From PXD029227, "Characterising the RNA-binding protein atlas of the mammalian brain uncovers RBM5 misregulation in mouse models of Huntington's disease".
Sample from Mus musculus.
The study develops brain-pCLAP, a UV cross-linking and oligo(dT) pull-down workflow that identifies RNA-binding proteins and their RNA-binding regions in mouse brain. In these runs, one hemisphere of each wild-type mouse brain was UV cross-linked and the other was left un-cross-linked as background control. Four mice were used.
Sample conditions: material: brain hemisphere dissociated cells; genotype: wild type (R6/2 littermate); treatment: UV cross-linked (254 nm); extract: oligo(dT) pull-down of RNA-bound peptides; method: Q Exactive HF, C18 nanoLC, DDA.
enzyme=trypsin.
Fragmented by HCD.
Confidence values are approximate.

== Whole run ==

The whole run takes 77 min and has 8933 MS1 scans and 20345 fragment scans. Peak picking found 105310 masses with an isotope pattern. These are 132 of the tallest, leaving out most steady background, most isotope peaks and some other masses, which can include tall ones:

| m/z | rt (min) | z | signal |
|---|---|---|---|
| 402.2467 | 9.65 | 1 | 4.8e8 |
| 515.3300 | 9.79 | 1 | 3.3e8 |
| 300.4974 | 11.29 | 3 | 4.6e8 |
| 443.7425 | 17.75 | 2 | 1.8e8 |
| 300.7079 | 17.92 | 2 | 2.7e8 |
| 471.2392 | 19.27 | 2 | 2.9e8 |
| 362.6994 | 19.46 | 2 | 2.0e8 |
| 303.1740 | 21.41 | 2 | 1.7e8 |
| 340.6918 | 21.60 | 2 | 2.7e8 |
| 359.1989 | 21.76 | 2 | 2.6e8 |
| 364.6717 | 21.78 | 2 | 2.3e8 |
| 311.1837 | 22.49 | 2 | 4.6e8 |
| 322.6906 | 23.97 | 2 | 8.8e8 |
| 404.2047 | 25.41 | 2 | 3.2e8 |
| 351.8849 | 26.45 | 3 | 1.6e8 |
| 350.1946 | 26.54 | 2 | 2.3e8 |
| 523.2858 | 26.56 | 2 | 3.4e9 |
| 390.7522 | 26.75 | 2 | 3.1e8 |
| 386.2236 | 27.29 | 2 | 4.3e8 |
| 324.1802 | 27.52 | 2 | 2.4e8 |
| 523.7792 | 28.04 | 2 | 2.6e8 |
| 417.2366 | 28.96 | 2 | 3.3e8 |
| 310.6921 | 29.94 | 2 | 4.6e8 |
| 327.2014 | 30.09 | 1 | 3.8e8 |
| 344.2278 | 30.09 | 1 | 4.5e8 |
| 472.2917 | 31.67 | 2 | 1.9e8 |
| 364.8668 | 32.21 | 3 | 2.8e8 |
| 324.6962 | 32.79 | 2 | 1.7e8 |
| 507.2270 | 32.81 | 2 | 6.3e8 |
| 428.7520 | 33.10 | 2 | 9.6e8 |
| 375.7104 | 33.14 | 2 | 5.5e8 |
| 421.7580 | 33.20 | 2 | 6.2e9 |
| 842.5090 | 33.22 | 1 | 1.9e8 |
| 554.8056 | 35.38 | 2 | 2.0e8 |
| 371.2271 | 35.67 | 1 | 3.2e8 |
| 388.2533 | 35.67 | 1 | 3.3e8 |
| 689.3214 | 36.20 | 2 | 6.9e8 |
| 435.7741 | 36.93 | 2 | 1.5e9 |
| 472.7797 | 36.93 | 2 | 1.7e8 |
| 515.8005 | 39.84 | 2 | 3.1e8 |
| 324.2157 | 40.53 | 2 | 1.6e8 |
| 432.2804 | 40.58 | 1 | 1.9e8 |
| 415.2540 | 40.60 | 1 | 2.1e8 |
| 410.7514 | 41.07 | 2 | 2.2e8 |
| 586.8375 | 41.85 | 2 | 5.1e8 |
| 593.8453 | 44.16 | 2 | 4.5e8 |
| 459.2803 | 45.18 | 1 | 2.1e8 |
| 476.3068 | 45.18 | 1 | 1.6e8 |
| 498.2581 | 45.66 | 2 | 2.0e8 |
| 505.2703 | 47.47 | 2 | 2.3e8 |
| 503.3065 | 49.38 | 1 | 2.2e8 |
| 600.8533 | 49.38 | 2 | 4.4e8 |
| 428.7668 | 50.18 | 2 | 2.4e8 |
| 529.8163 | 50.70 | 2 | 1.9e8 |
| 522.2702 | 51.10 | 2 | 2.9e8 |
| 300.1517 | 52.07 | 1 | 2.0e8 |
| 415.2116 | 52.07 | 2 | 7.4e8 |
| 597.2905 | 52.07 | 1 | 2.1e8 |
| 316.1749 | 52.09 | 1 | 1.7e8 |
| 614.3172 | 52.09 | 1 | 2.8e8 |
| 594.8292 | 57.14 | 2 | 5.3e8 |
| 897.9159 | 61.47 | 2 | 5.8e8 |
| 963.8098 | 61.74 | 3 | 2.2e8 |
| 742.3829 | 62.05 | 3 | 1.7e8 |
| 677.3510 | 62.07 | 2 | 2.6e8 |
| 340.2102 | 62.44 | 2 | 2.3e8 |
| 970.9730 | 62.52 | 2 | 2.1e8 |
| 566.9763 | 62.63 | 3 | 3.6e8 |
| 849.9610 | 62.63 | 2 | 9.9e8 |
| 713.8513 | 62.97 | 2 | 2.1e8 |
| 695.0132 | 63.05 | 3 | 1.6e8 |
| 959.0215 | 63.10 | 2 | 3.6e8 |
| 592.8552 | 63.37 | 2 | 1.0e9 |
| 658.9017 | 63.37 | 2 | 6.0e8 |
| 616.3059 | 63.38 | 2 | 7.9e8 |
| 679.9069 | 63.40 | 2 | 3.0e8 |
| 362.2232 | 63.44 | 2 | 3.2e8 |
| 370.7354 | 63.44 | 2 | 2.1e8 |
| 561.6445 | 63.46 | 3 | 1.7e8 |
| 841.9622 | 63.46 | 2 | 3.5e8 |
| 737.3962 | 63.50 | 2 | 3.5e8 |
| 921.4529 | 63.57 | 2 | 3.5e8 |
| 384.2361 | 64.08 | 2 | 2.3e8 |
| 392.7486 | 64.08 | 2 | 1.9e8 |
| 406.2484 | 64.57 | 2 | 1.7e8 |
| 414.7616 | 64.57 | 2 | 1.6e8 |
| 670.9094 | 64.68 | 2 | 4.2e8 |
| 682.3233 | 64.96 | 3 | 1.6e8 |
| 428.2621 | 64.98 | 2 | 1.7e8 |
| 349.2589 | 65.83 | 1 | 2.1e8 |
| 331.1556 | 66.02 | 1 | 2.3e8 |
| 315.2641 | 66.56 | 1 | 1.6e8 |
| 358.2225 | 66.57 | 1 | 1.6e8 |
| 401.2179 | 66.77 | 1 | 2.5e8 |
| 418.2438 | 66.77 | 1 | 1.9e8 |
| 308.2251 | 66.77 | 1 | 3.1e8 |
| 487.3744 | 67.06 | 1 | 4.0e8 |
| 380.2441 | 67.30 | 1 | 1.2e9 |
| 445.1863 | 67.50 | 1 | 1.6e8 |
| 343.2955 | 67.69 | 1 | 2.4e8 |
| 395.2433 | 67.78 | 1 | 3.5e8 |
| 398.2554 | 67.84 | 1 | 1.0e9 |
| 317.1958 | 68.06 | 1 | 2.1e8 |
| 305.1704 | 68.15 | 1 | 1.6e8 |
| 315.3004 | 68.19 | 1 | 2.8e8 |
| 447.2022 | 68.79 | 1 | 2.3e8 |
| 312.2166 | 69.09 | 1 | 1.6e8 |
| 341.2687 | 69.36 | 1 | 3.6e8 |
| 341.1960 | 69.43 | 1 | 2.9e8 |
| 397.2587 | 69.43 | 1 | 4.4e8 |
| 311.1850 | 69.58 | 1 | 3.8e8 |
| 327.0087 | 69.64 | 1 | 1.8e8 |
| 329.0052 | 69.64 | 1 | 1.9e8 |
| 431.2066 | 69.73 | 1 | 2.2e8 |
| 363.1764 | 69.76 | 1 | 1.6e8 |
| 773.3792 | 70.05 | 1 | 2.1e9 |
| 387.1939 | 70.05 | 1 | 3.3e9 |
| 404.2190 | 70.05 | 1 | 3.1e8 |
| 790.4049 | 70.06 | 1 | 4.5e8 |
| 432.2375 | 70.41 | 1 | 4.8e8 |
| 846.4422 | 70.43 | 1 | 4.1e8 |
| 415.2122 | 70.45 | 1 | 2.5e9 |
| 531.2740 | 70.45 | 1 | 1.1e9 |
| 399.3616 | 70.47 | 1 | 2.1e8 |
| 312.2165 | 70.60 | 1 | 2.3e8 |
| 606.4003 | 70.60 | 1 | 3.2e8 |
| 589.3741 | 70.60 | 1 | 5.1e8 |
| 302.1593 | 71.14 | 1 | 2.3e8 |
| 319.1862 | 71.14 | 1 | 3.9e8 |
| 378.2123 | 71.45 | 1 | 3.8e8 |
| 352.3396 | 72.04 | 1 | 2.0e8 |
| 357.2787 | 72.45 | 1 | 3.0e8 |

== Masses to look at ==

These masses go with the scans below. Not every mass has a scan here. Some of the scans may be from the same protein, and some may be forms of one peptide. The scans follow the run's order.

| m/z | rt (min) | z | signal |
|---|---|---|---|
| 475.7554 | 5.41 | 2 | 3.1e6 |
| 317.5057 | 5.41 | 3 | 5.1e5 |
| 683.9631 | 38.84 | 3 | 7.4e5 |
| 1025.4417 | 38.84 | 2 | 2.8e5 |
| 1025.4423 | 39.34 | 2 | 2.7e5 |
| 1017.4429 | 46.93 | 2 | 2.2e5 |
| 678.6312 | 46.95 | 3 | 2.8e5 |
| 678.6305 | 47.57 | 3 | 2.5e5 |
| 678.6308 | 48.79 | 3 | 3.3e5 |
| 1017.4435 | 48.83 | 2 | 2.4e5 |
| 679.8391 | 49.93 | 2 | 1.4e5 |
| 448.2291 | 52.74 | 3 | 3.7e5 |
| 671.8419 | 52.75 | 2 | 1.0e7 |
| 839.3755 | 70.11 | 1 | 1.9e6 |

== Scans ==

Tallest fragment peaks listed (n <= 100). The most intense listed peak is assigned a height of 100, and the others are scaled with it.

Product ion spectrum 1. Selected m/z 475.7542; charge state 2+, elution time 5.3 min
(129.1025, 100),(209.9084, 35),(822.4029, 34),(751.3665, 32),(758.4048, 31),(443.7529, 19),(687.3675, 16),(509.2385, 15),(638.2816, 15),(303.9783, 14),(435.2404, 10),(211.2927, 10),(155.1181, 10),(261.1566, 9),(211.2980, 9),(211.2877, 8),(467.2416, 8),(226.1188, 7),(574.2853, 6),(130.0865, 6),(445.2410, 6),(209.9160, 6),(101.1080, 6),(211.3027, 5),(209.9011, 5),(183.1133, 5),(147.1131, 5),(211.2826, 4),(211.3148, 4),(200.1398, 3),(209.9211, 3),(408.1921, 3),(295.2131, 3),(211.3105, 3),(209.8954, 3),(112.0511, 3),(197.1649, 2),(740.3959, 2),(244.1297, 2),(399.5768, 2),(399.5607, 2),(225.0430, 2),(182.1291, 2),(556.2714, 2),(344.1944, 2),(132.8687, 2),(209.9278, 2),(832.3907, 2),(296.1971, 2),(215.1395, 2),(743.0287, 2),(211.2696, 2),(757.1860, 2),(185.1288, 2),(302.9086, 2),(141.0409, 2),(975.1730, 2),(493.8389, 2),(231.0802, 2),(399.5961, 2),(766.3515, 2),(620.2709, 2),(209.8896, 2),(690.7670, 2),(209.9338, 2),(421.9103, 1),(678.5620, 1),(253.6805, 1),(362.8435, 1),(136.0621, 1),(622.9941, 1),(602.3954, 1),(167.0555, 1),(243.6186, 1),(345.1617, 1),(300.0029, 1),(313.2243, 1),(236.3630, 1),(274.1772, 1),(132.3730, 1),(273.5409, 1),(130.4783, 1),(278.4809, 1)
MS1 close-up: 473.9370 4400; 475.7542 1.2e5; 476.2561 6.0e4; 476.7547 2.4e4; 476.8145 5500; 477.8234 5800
Proposed sequence: KALETM[Oxidation]NK
Match confidence: very high
Explained peaks: 101.1080 is a(1), 129.1025 is y(1)-H2O, 130.0865 is y(1)-NH3, 147.1131 is y(1), 182.1291 is b(2)-H2O, 183.1133 is b(2)-NH3, 200.1398 is b(2), 244.1297 is y(2)-NH3, 261.1566 is y(2), 295.2131 is b(3)-H2O, 296.1971 is b(3)-NH3, 313.2243 is b(3), 344.1944 is y(3)-CH4SO, 408.1921 is y(3), 443.7529 is prec-CH4SO++, 445.2410 is y(4)-CH4SO, 467.2416 is prec-NH3++, 509.2385 is y(4), 574.2853 is y(5)-CH4SO, 620.2709 is y(5)-H2O, 638.2816 is y(5), 687.3675 is y(6)-CH4SO, 740.3959 is b(7)-CH4SO, 751.3665 is y(6), 758.4048 is y(7)-CH4SO, 822.4029 is y(7)

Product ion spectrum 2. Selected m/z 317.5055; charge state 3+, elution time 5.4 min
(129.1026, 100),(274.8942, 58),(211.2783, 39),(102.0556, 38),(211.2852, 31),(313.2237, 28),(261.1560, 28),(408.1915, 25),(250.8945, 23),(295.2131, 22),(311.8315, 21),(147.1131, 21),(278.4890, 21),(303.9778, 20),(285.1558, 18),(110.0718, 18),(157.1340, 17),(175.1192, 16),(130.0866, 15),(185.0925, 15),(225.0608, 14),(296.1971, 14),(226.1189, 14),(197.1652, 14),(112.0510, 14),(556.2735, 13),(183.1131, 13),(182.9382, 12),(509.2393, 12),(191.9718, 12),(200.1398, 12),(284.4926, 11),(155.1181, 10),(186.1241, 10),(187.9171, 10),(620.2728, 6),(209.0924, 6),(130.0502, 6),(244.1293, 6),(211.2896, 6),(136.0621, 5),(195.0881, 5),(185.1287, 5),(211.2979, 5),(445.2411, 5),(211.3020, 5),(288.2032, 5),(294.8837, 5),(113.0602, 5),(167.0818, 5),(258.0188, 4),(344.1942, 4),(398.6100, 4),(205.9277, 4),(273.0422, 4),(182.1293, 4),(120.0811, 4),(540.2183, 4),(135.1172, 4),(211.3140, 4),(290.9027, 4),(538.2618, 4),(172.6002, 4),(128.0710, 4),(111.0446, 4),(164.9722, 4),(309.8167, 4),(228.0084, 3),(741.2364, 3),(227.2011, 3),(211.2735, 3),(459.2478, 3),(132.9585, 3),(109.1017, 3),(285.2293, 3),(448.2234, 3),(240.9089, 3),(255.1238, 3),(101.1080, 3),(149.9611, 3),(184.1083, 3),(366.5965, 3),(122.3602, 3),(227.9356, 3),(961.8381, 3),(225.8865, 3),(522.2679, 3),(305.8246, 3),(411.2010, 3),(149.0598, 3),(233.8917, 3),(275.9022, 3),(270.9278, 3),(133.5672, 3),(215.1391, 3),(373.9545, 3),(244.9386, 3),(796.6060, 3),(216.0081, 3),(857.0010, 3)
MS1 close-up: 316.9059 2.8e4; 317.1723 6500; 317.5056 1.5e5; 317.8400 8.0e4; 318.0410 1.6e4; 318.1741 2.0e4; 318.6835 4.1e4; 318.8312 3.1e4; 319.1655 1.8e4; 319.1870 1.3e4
The same neutral mass as scan 1, at another charge and at about the same time. The peaks in common include that scan's b(2), b(3), y(1), y(2), y(3) and y(4).
Proposed sequence: KALETM[Oxidation]NK
Match confidence: very high
Explained peaks: 101.1080 is a(1), 102.0556 is Imm-E, 129.1026 is y(1)-H2O, 130.0866 is y(1)-NH3, 147.1131 is y(1), 182.1293 is b(2)-H2O, 183.1131 is b(2)-NH3, 200.1398 is b(2), 244.1293 is y(2)-NH3, 255.1238 is y(4)++, 261.1560 is y(2), 285.2293 is a(3), 295.2131 is b(3)-H2O, 296.1971 is b(3)-NH3, 311.8315 is prec-NH3+++, 313.2237 is b(3), 344.1942 is y(3)-CH4SO, 408.1915 is y(3), 445.2411 is y(4)-CH4SO, 509.2393 is y(4), 620.2728 is y(5)-H2O

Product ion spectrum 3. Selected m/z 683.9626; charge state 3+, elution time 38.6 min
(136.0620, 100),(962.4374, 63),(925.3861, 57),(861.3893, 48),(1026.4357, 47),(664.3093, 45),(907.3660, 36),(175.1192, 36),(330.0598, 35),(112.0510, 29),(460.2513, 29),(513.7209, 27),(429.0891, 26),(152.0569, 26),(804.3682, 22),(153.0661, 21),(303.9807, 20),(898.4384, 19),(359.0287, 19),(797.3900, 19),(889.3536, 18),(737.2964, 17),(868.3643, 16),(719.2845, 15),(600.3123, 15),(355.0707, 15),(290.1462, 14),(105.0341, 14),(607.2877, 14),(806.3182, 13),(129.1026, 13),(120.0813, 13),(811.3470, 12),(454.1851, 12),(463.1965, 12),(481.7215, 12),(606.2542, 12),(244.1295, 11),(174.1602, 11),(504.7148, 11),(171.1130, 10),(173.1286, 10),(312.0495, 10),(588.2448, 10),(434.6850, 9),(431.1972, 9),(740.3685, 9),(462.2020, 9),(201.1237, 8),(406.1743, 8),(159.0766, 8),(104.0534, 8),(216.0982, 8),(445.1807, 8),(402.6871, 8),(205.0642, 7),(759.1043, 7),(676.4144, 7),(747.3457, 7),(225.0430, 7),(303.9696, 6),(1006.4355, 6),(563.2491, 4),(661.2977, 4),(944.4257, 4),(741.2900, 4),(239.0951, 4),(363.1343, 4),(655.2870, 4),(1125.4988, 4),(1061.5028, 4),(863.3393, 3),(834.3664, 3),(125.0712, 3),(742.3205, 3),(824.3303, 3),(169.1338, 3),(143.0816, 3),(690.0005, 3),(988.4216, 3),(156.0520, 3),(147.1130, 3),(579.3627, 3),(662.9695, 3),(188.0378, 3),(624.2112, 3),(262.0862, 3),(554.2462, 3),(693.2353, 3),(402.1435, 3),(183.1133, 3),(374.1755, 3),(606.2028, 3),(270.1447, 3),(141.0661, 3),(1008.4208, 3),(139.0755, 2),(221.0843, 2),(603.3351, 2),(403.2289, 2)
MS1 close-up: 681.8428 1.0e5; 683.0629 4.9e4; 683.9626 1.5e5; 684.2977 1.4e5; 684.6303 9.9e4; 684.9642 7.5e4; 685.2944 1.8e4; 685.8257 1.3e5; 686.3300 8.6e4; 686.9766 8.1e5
Proposed sequence: LGGSM[Oxidation]SGMSTVTGGM[Dioxidation]GMGLDR
Match confidence: low
Lower-ranked matches: LGGSM[Oxidation]SGMSTVTGGMGM[Dioxidation]GLDR - very low
Explained peaks, taking the likeliest candidate: 104.0534 is Imm-M, 171.1130 is b(2), 175.1192 is y(1), 216.0982 is internal-TGG, 290.1462 is y(2), 363.1343 is internal-SGMS, 403.2289 is y(3), 406.1743 is y(7)++, 434.6850 is y(8)++, 460.2513 is y(4), 462.2020 is b(5), 463.1965 is y(9)++, 504.7148 is y(10)-H2O++, 513.7209 is y(10)++, 554.2462 is y(11)-H2O++, 563.2491 is y(11)++, 588.2448 is b(7)-H2O, 606.2542 is b(7), 719.2845 is b(8)-H2O, 737.2964 is b(8), 742.3205 is y(15)-H2O++, 806.3182 is b(9)-H2O, 811.3470 is y(7), 824.3303 is b(9), 868.3643 is y(8), 907.3660 is b(10)-H2O, 925.3861 is b(10), 1006.4355 is b(11)-H2O, 1008.4208 is y(10)-H2O, 1026.4357 is y(10), 1125.4988 is b(12)

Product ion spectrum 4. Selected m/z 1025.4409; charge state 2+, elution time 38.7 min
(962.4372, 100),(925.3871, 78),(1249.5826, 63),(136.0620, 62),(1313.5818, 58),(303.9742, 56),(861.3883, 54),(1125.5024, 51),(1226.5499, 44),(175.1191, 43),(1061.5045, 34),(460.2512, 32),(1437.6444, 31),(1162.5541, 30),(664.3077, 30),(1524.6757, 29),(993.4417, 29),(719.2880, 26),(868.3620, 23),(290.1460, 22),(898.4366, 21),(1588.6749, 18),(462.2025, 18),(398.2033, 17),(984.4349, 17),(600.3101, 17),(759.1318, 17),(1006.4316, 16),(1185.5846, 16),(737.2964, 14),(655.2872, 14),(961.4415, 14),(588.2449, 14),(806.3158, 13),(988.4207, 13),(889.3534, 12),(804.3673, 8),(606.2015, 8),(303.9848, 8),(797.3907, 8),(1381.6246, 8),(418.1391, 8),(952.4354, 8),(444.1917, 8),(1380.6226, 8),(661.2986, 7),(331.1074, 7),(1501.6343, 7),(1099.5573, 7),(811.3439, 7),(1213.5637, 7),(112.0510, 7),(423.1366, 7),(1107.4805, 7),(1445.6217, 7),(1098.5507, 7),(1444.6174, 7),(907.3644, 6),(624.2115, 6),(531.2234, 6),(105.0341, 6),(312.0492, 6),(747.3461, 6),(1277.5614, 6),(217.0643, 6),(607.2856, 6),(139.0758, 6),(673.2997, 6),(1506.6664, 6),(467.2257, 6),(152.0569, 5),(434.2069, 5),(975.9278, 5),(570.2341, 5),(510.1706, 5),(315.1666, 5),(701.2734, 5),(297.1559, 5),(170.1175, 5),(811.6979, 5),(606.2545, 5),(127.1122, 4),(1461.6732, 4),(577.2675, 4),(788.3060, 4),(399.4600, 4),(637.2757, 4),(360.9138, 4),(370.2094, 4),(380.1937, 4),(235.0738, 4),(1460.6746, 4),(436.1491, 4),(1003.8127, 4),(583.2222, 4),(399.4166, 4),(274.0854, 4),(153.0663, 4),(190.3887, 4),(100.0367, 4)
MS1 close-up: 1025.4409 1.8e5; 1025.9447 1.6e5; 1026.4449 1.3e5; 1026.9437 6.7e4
Proposed sequence: LGGSM[Oxidation]SGMSTVTGGMGM[Dioxidation]GLDR
Match confidence: low
Lower-ranked matches: LGGSM[Oxidation]SGMSTVTGGM[Dioxidation]GMGLDR - low
Explained peaks, taking the likeliest candidate: 175.1191 is y(1), 290.1460 is y(2), 297.1559 is b(4)-H2O, 315.1666 is b(4), 398.2033 is b(5)-CH4SO, 423.1366 is internal-M[Oxidation]SGM, 434.2069 is a(5), 444.1917 is b(5)-H2O, 460.2512 is y(4), 462.2025 is b(5), 531.2234 is b(6)-H2O, 588.2449 is b(7)-H2O, 606.2545 is b(7), 673.2997 is b(8)-CH4SO, 719.2880 is b(8)-H2O, 737.2964 is b(8), 806.3158 is b(9)-H2O, 811.3439 is y(7), 868.3620 is y(8), 907.3644 is b(10)-H2O, 993.4417 is prec-CH4SO++, 1006.4316 is b(11)-H2O, 1107.4805 is b(12)-H2O, 1226.5499 is y(12), 1313.5818 is y(13), 1444.6174 is y(14), 1445.6217 is y(14) 13C, 1501.6343 is y(15), 1588.6749 is y(16)

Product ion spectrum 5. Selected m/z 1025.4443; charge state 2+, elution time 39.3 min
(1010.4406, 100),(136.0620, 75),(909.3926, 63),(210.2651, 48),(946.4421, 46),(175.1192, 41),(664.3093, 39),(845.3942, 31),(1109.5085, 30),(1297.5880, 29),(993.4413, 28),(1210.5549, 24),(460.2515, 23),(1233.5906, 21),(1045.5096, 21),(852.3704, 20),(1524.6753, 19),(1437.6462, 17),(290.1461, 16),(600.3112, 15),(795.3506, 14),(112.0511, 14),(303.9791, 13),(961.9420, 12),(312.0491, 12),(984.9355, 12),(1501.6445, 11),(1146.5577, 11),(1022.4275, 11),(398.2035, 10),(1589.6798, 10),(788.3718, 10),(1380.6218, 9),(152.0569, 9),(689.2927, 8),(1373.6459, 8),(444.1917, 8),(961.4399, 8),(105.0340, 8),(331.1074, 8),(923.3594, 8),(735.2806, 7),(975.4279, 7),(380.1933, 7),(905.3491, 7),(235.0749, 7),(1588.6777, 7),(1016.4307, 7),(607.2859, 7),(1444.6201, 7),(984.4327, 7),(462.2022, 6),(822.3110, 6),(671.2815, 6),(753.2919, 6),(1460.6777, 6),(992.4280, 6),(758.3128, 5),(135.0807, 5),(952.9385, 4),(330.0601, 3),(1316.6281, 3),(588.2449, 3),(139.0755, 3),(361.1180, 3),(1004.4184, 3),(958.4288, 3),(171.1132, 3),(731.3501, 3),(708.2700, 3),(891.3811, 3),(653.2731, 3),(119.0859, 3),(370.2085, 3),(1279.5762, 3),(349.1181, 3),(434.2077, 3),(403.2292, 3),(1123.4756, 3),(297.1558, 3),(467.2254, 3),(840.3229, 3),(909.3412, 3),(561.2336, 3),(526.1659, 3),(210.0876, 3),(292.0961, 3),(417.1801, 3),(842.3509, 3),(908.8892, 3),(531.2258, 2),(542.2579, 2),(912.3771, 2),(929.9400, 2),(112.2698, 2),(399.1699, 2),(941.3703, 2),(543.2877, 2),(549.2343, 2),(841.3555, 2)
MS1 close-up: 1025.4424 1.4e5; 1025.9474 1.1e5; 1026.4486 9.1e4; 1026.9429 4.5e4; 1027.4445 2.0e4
Proposed sequence: LGGSMSGM[Dioxidation]STVTGGMGM[Oxidation]GLDR
Match confidence: low
Lower-ranked matches: LGGSM[Dioxidation]SGMSTVTGGMGM[Oxidation]GLDR - low
Explained peaks, taking the likeliest candidate: 171.1132 is b(2), 175.1192 is y(1), 290.1461 is y(2), 297.1558 is b(4)-H2O, 403.2292 is y(3), 460.2515 is y(4), 543.2877 is y(5)-CH4SO, 600.3112 is y(6)-CH4SO, 607.2859 is y(5), 664.3093 is y(6), 731.3501 is y(7)-CH4SO, 735.2806 is b(8)-H2O, 753.2919 is b(8), 788.3718 is y(8)-CH4SO, 795.3506 is y(7), 822.3110 is b(9)-H2O, 840.3229 is b(9), 845.3942 is y(9)-CH4SO, 852.3704 is y(8), 891.3811 is y(9)-H2O, 909.3926 is y(9), 923.3594 is b(10)-H2O, 941.3703 is b(10), 946.4421 is y(10)-CH4SO, 992.4280 is y(10)-H2O, 993.4413 is prec-CH4SO++, 1010.4406 is y(10), 1016.4307 is prec-H2O++, 1022.4275 is b(11)-H2O, 1045.5096 is y(11)-CH4SO, 1109.5085 is y(11), 1123.4756 is b(12)-H2O, 1146.5577 is y(12)-CH4SO, 1210.5549 is y(12), 1233.5906 is y(13)-CH4SO, 1279.5762 is y(13)-H2O, 1297.5880 is y(13)

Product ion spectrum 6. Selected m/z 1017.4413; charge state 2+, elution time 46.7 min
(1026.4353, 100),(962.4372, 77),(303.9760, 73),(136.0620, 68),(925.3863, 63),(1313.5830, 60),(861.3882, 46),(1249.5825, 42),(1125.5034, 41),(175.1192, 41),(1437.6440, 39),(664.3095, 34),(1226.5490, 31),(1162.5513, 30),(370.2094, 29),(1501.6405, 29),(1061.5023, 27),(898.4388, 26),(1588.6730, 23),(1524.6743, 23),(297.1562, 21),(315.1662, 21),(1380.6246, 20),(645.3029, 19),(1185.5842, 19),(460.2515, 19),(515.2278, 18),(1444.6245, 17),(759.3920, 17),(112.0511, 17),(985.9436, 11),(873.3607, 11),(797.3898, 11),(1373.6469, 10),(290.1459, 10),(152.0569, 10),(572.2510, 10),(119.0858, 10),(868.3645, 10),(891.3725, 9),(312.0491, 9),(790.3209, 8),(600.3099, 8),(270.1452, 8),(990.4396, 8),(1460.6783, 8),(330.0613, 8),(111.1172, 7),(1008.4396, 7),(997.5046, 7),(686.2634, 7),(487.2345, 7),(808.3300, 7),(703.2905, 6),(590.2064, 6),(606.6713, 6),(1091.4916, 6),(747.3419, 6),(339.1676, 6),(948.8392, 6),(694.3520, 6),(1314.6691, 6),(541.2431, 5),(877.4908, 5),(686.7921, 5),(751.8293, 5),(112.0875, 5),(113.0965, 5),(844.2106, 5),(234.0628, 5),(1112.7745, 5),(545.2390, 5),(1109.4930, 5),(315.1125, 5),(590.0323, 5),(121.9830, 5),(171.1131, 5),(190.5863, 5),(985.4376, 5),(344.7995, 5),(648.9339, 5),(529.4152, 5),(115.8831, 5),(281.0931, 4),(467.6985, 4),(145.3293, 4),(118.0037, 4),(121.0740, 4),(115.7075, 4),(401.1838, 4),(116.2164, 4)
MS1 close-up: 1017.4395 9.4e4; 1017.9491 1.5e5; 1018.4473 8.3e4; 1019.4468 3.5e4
Proposed sequence: LGGSMSGMSTVTGGM[Oxidation]GM[Oxidation]GLDR
Match confidence: very high
Explained peaks: 112.0875 is Imm-R-NH3, 171.1131 is b(2), 175.1192 is y(1), 290.1459 is y(2), 297.1562 is b(4)-H2O, 315.1662 is b(4), 460.2515 is y(4), 515.2278 is b(6)-H2O, 572.2510 is b(7)-H2O, 600.3099 is y(6)-CH4SO, 664.3095 is y(6), 703.2905 is b(8)-H2O, 747.3419 is y(7)-CH4SO, 790.3209 is b(9)-H2O, 808.3300 is b(9), 861.3882 is y(9)-CH4SO, 868.3645 is y(8), 891.3725 is b(10)-H2O, 925.3863 is y(9), 962.4372 is y(10)-CH4SO, 985.4376 is prec-CH4SO++, 985.9436 is prec-CH4SO++ 13C, 990.4396 is b(11)-H2O, 1008.4396 is b(11), 1026.4353 is y(10), 1061.5023 is y(11)-CH4SO, 1091.4916 is b(12)-H2O, 1109.4930 is b(12), 1125.5034 is y(11), 1162.5513 is y(12)-CH4SO, 1226.5490 is y(12), 1249.5825 is y(13)-CH4SO, 1313.5830 is y(13), 1380.6246 is y(14)-CH4SO, 1437.6440 is y(15)-CH4SO, 1444.6245 is y(14), 1501.6405 is y(15), 1524.6743 is y(16)-CH4SO, 1588.6730 is y(16)

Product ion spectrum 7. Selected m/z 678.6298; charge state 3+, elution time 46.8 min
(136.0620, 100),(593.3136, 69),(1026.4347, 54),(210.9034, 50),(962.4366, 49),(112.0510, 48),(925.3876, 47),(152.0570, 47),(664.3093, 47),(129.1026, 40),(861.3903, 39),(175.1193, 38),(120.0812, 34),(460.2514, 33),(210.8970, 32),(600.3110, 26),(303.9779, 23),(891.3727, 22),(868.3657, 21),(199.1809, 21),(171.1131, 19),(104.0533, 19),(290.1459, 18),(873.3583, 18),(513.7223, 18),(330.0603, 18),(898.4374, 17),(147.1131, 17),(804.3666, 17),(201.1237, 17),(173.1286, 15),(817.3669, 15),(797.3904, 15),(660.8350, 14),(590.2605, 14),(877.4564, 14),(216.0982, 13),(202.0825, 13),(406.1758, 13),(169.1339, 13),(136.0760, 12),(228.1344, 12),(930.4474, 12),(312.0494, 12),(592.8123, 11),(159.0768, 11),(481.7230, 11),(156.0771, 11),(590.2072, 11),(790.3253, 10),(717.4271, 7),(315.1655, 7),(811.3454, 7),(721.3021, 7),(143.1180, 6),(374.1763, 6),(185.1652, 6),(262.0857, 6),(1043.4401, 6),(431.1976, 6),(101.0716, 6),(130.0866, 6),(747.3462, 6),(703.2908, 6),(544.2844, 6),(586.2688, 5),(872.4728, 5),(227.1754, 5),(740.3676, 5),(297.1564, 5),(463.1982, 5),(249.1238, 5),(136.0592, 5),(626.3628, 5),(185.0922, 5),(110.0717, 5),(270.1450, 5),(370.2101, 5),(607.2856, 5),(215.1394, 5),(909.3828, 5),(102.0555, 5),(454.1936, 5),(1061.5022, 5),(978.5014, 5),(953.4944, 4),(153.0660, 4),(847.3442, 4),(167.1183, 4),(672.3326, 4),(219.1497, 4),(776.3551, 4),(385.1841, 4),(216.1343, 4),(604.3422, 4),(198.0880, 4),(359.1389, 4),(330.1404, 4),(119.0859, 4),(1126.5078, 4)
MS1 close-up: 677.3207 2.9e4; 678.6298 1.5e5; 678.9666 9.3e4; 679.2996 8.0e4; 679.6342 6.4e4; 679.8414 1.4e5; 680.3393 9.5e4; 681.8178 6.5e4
Same neutral mass as scan 6, in a different charge state and at about the same time. The peaks in common include scan 6's b(4), y(1), y(2), y(4), y(6), y(8), y(9) and y(10).
Proposed sequence: LGGSMSGMSTVTGGM[Oxidation]GM[Oxidation]GLDR
Match confidence: very high
Explained peaks: 104.0533 is Imm-M, 143.1180 is a(2), 171.1131 is b(2), 175.1193 is y(1), 198.0880 is internal-TGG-H2O, 202.0825 is internal-GGS, 216.0982 is internal-TGG, 228.1344 is b(3), 262.0857 is internal-GGM[Oxidation], 290.1459 is y(2), 297.1564 is b(4)-H2O, 315.1655 is b(4), 374.1763 is y(7)-CH4SO++, 406.1758 is y(7)++, 431.1976 is y(9)-CH4SO++, 454.1936 is y(9)-H2O++, 460.2514 is y(4), 463.1982 is y(9)++, 481.7230 is y(10)-CH4SO++, 513.7223 is y(10)++, 590.2605 is b(7), 600.3110 is y(6)-CH4SO, 607.2856 is y(5), 664.3093 is y(6), 703.2908 is b(8)-H2O, 721.3021 is b(8), 747.3462 is y(7)-CH4SO, 790.3253 is b(9)-H2O, 804.3666 is y(8)-CH4SO, 811.3454 is y(7), 861.3903 is y(9)-CH4SO, 868.3657 is y(8), 891.3727 is b(10)-H2O, 909.3828 is b(10), 925.3876 is y(9), 962.4366 is y(10)-CH4SO, 1026.4347 is y(10), 1061.5022 is y(11)-CH4SO

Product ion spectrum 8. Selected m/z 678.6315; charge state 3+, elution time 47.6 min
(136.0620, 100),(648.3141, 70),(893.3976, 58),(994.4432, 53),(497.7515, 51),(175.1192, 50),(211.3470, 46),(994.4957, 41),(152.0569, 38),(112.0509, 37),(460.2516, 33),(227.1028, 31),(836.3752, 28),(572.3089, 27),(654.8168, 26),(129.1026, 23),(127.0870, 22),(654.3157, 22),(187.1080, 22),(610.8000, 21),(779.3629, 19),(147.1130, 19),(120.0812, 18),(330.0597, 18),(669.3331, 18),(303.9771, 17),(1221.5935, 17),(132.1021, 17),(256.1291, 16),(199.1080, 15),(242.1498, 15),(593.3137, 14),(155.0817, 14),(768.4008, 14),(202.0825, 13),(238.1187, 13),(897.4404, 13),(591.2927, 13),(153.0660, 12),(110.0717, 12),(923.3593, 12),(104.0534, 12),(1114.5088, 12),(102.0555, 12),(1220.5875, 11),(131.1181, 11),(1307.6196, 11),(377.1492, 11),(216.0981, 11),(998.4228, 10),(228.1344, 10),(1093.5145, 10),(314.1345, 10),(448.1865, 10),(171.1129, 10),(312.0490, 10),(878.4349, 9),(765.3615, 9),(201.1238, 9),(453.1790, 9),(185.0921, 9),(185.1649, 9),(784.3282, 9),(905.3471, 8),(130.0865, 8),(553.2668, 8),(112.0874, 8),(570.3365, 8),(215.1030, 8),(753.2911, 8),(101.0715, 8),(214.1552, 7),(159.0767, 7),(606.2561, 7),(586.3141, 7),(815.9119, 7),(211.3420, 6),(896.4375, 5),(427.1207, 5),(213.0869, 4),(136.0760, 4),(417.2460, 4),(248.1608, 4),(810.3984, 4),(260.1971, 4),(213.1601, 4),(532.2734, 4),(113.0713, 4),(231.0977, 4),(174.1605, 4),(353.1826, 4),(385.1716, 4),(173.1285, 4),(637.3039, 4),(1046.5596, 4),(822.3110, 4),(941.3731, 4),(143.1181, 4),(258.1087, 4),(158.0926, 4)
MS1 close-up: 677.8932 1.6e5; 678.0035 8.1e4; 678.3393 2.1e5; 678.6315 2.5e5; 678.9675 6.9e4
The same neutral mass as scan 6, at another charge. A modification may sit on another residue here, which would move the fragments between the two sites. Recurring here: that scan's b(2), y(1) and y(4).
Proposed sequence: LGGSM[Oxidation]SGM[Oxidation]STVTGGMGMGLDR
Match confidence: very high
Explained peaks: 104.0534 is Imm-M, 112.0874 is Imm-R-NH3, 143.1181 is a(2), 158.0926 is y(1)-NH3, 171.1129 is b(2), 175.1192 is y(1), 202.0825 is internal-GGS, 216.0981 is internal-TGG, 228.1344 is b(3), 460.2516 is y(4), 591.2927 is y(5), 606.2561 is b(7), 648.3141 is y(6), 753.2911 is b(8), 822.3110 is b(9)-H2O, 836.3752 is y(8), 893.3976 is y(9), 923.3593 is b(10)-H2O, 941.3731 is b(10), 994.4432 is y(10), 1093.5145 is y(11)

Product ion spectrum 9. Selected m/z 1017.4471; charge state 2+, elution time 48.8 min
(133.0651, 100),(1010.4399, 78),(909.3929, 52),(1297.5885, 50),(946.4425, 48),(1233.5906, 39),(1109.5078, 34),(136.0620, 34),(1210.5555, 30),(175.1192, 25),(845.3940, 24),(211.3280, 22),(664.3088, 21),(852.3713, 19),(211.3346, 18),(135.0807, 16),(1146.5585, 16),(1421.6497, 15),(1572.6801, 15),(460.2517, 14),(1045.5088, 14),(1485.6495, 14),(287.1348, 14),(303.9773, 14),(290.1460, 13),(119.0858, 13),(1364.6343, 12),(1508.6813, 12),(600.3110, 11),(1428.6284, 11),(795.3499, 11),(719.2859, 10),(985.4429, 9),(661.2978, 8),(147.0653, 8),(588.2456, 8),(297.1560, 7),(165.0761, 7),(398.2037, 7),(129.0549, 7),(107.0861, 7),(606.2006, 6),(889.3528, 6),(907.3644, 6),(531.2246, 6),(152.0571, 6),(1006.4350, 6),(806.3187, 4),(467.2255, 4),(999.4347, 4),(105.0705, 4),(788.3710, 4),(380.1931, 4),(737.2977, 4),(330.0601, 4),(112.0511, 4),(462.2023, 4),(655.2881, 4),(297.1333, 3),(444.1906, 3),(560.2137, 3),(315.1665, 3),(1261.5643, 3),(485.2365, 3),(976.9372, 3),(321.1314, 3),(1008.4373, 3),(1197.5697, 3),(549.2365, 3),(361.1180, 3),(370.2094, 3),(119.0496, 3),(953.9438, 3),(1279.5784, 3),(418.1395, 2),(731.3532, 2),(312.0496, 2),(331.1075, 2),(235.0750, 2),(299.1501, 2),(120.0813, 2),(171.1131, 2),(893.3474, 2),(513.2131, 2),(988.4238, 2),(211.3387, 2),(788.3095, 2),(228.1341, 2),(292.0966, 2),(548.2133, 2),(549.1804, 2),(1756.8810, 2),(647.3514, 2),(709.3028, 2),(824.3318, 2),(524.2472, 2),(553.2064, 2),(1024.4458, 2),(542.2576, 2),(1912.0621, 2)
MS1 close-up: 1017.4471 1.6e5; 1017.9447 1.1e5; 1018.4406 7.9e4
The same neutral mass as scan 8, at another charge. A modification may sit on another residue here, which would move the fragments between the two sites. Shared peaks include scan 8's b(2), b(3), y(1) and y(4).
Proposed sequence: LGGSM[Oxidation]SGMSTVTGGMGM[Oxidation]GLDR
Match confidence: very high
Explained peaks: 171.1131 is b(2), 175.1192 is y(1), 228.1341 is b(3), 235.0750 is internal-SM[Oxidation], 290.1460 is y(2), 292.0966 is internal-GSM[Oxidation], 297.1560 is b(4)-H2O, 315.1665 is b(4), 398.2037 is b(5)-CH4SO, 444.1906 is b(5)-H2O, 460.2517 is y(4), 462.2023 is b(5), 485.2365 is b(6)-CH4SO, 531.2246 is b(6)-H2O, 542.2576 is b(7)-CH4SO, 549.2365 is b(6), 588.2456 is b(7)-H2O, 600.3110 is y(6)-CH4SO, 664.3088 is y(6), 709.3028 is a(8), 719.2859 is b(8)-H2O, 731.3532 is y(7)-CH4SO, 737.2977 is b(8), 788.3710 is y(8)-CH4SO, 795.3499 is y(7), 806.3187 is b(9)-H2O, 824.3318 is b(9), 845.3940 is y(9)-CH4SO, 852.3713 is y(8), 907.3644 is b(10)-H2O, 909.3929 is y(9), 946.4425 is y(10)-CH4SO, 985.4429 is prec-CH4SO++, 1006.4350 is b(11)-H2O, 1008.4373 is prec-H2O++, 1010.4399 is y(10), 1024.4458 is b(11), 1045.5088 is y(11)-CH4SO, 1109.5078 is y(11), 1146.5585 is y(12)-CH4SO, 1210.5555 is y(12), 1233.5906 is y(13)-CH4SO, 1279.5784 is y(13)-H2O, 1297.5885 is y(13), 1364.6343 is y(14)-CH4SO, 1421.6497 is y(15)-CH4SO, 1428.6284 is y(14), 1485.6495 is y(15), 1508.6813 is y(16)-CH4SO, 1572.6801 is y(16)

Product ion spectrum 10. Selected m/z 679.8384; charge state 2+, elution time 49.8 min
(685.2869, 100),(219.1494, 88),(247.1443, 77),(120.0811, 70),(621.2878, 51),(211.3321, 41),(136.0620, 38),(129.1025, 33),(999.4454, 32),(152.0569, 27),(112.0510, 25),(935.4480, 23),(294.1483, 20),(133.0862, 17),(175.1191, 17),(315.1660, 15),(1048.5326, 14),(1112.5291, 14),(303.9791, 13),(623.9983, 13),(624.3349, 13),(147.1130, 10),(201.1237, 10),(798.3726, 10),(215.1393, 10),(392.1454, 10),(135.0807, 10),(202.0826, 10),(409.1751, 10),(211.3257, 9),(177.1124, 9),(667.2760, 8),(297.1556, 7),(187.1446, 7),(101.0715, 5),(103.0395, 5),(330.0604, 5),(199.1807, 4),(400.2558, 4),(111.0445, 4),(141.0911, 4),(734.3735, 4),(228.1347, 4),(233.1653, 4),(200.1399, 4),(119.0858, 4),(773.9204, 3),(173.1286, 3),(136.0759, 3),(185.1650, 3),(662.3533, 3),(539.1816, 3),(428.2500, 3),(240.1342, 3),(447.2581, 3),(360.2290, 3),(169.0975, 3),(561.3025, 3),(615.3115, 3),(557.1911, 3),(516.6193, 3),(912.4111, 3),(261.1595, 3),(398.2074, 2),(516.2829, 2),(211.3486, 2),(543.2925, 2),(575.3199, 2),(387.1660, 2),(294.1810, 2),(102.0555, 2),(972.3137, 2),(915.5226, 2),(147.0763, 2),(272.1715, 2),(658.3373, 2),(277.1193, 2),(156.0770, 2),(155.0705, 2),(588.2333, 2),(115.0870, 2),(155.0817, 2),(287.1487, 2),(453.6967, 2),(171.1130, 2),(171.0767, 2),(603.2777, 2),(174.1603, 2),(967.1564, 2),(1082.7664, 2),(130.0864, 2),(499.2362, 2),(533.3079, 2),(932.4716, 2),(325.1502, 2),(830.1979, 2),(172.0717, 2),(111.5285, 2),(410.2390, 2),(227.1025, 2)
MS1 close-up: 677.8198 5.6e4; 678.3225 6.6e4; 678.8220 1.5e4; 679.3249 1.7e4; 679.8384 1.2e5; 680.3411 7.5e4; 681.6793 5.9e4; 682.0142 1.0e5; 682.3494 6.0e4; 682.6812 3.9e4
Proposed sequence: VFISNIP[Oxidation]YDM[Oxidation]K
Match confidence: low
Explained peaks: 120.0811 is Imm-F, 129.1025 is y(1)-H2O, 130.0864 is y(1)-NH3, 136.0759 is Imm-Y, 147.1130 is y(1), 173.1286 is internal-IS-CO, 200.1399 is internal-NI-CO, 201.1237 is internal-IS, 202.0826 is internal-SN, 219.1494 is a(2), 228.1347 is internal-NI, 233.1653 is internal-FI-CO, 247.1443 is b(2), 261.1595 is internal-FI, 277.1193 is y(2)-NH3, 294.1483 is y(2), 297.1556 is internal-ISN-H2O, 315.1660 is internal-ISN, 360.2290 is b(3), 392.1454 is y(3)-NH3, 409.1751 is y(3), 428.2500 is internal-ISNI, 447.2581 is b(4), 533.3079 is a(5), 539.1816 is internal-P[Oxidation]YDM[Oxidation], 543.2925 is b(5)-H2O, 561.3025 is b(5), 621.2878 is y(5)-CH4SO, 667.2760 is y(5)-H2O, 685.2869 is y(5), 734.3735 is y(6)-CH4SO, 798.3726 is y(6), 912.4111 is y(7), 935.4480 is y(8)-CH4SO, 999.4454 is y(8), 1048.5326 is y(9)-CH4SO, 1112.5291 is y(9)

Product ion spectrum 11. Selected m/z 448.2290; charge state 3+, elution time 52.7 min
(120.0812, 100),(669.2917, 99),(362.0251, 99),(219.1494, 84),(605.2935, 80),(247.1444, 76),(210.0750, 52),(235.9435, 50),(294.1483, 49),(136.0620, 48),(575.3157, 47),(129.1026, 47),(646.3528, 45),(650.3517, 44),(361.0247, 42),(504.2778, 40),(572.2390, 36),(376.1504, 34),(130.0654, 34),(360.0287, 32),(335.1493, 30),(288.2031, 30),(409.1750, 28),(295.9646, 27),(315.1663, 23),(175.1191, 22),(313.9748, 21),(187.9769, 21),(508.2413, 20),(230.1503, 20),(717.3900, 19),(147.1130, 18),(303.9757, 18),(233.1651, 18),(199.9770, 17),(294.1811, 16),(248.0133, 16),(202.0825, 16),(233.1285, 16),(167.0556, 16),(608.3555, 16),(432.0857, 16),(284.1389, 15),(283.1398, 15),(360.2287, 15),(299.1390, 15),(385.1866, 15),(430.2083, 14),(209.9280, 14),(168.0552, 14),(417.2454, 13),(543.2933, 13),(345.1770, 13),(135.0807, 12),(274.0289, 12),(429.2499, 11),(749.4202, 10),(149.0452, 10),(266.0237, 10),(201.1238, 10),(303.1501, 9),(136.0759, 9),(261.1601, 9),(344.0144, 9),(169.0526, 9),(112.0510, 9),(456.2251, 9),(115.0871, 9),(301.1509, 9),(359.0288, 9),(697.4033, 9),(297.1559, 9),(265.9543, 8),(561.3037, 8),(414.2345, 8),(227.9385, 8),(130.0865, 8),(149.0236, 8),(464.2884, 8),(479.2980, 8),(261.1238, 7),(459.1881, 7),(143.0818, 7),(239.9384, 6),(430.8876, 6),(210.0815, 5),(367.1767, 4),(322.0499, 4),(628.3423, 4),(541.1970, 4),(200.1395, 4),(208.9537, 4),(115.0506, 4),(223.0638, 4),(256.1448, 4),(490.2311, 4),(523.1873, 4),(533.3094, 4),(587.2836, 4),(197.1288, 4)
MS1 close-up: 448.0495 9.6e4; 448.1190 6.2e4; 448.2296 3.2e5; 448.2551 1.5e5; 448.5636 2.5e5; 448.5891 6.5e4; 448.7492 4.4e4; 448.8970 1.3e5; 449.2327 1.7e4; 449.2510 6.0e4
Proposed sequence: VFISNIPYDM[Oxidation]K
Match confidence: very high
Explained peaks: 120.0812 is Imm-F, 129.1026 is y(1)-H2O, 130.0865 is y(1)-NH3, 136.0759 is Imm-Y, 147.1130 is y(1), 219.1494 is a(2), 230.1503 is y(2)-CH4SO, 247.1444 is b(2), 294.1483 is y(2), 297.1559 is internal-ISN-H2O, 303.1501 is y(5)-CH4SO++, 315.1663 is internal-ISN, 335.1493 is y(5)++, 345.1770 is y(3)-CH4SO, 360.2287 is b(3), 376.1504 is internal-PYD, 409.1750 is y(3), 429.2499 is b(4)-H2O, 508.2413 is y(4)-CH4SO, 523.1873 is internal-PYDM[Oxidation], 533.3094 is a(5), 543.2933 is b(5)-H2O, 561.3037 is b(5), 572.2390 is y(4), 605.2935 is y(5)-CH4SO, 669.2917 is y(5)

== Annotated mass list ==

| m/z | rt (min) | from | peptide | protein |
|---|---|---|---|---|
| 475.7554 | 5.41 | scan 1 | KALETM[Oxidation]NK | Myef2 |
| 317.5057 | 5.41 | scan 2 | KALETM[Oxidation]NK | Myef2 |
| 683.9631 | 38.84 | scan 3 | LGGSM[Oxidation]SGMSTVTGGM[Dioxidation]GMGLDR (site uncertain) | a variant or close relative of Myef2 |
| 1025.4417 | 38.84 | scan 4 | LGGSM[Oxidation]SGMSTVTGGMGM[Dioxidation]GLDR (site uncertain) | a variant or close relative of Myef2 |
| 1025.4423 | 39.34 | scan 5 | LGGSMSGM[Dioxidation]STVTGGMGM[Oxidation]GLDR (site uncertain) | a variant or close relative of Myef2 |
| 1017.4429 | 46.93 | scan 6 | LGGSMSGMSTVTGGM[Oxidation]GM[Oxidation]GLDR | a variant or close relative of Myef2 |
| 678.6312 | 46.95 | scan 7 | LGGSMSGMSTVTGGM[Oxidation]GM[Oxidation]GLDR | a variant or close relative of Myef2 |
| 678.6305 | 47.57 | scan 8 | LGGSM[Oxidation]SGM[Oxidation]STVTGGMGMGLDR | a variant or close relative of Myef2 |
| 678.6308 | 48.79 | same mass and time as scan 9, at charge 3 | LGGSM[Oxidation]SGMSTVTGGMGM[Oxidation]GLDR | a variant or close relative of Myef2 |
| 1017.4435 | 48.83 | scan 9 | LGGSM[Oxidation]SGMSTVTGGMGM[Oxidation]GLDR | a variant or close relative of Myef2 |
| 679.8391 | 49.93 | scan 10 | VFISNIP[Oxidation]YDM[Oxidation]K (uncertain) | Myef2, if the peptide is right |
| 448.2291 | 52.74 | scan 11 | VFISNIPYDM[Oxidation]K | Myef2 |
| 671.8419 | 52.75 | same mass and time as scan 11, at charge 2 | VFISNIPYDM[Oxidation]K | Myef2 |
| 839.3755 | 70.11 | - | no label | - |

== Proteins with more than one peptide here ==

- Scans 1, 2, 3, 4, 5, 6, 7, 8, 9 and 11: 3 peptides of Myelin expression factor 2 (Myef2, Q8C854) or of its close relatives. Scan 10 may belong here too.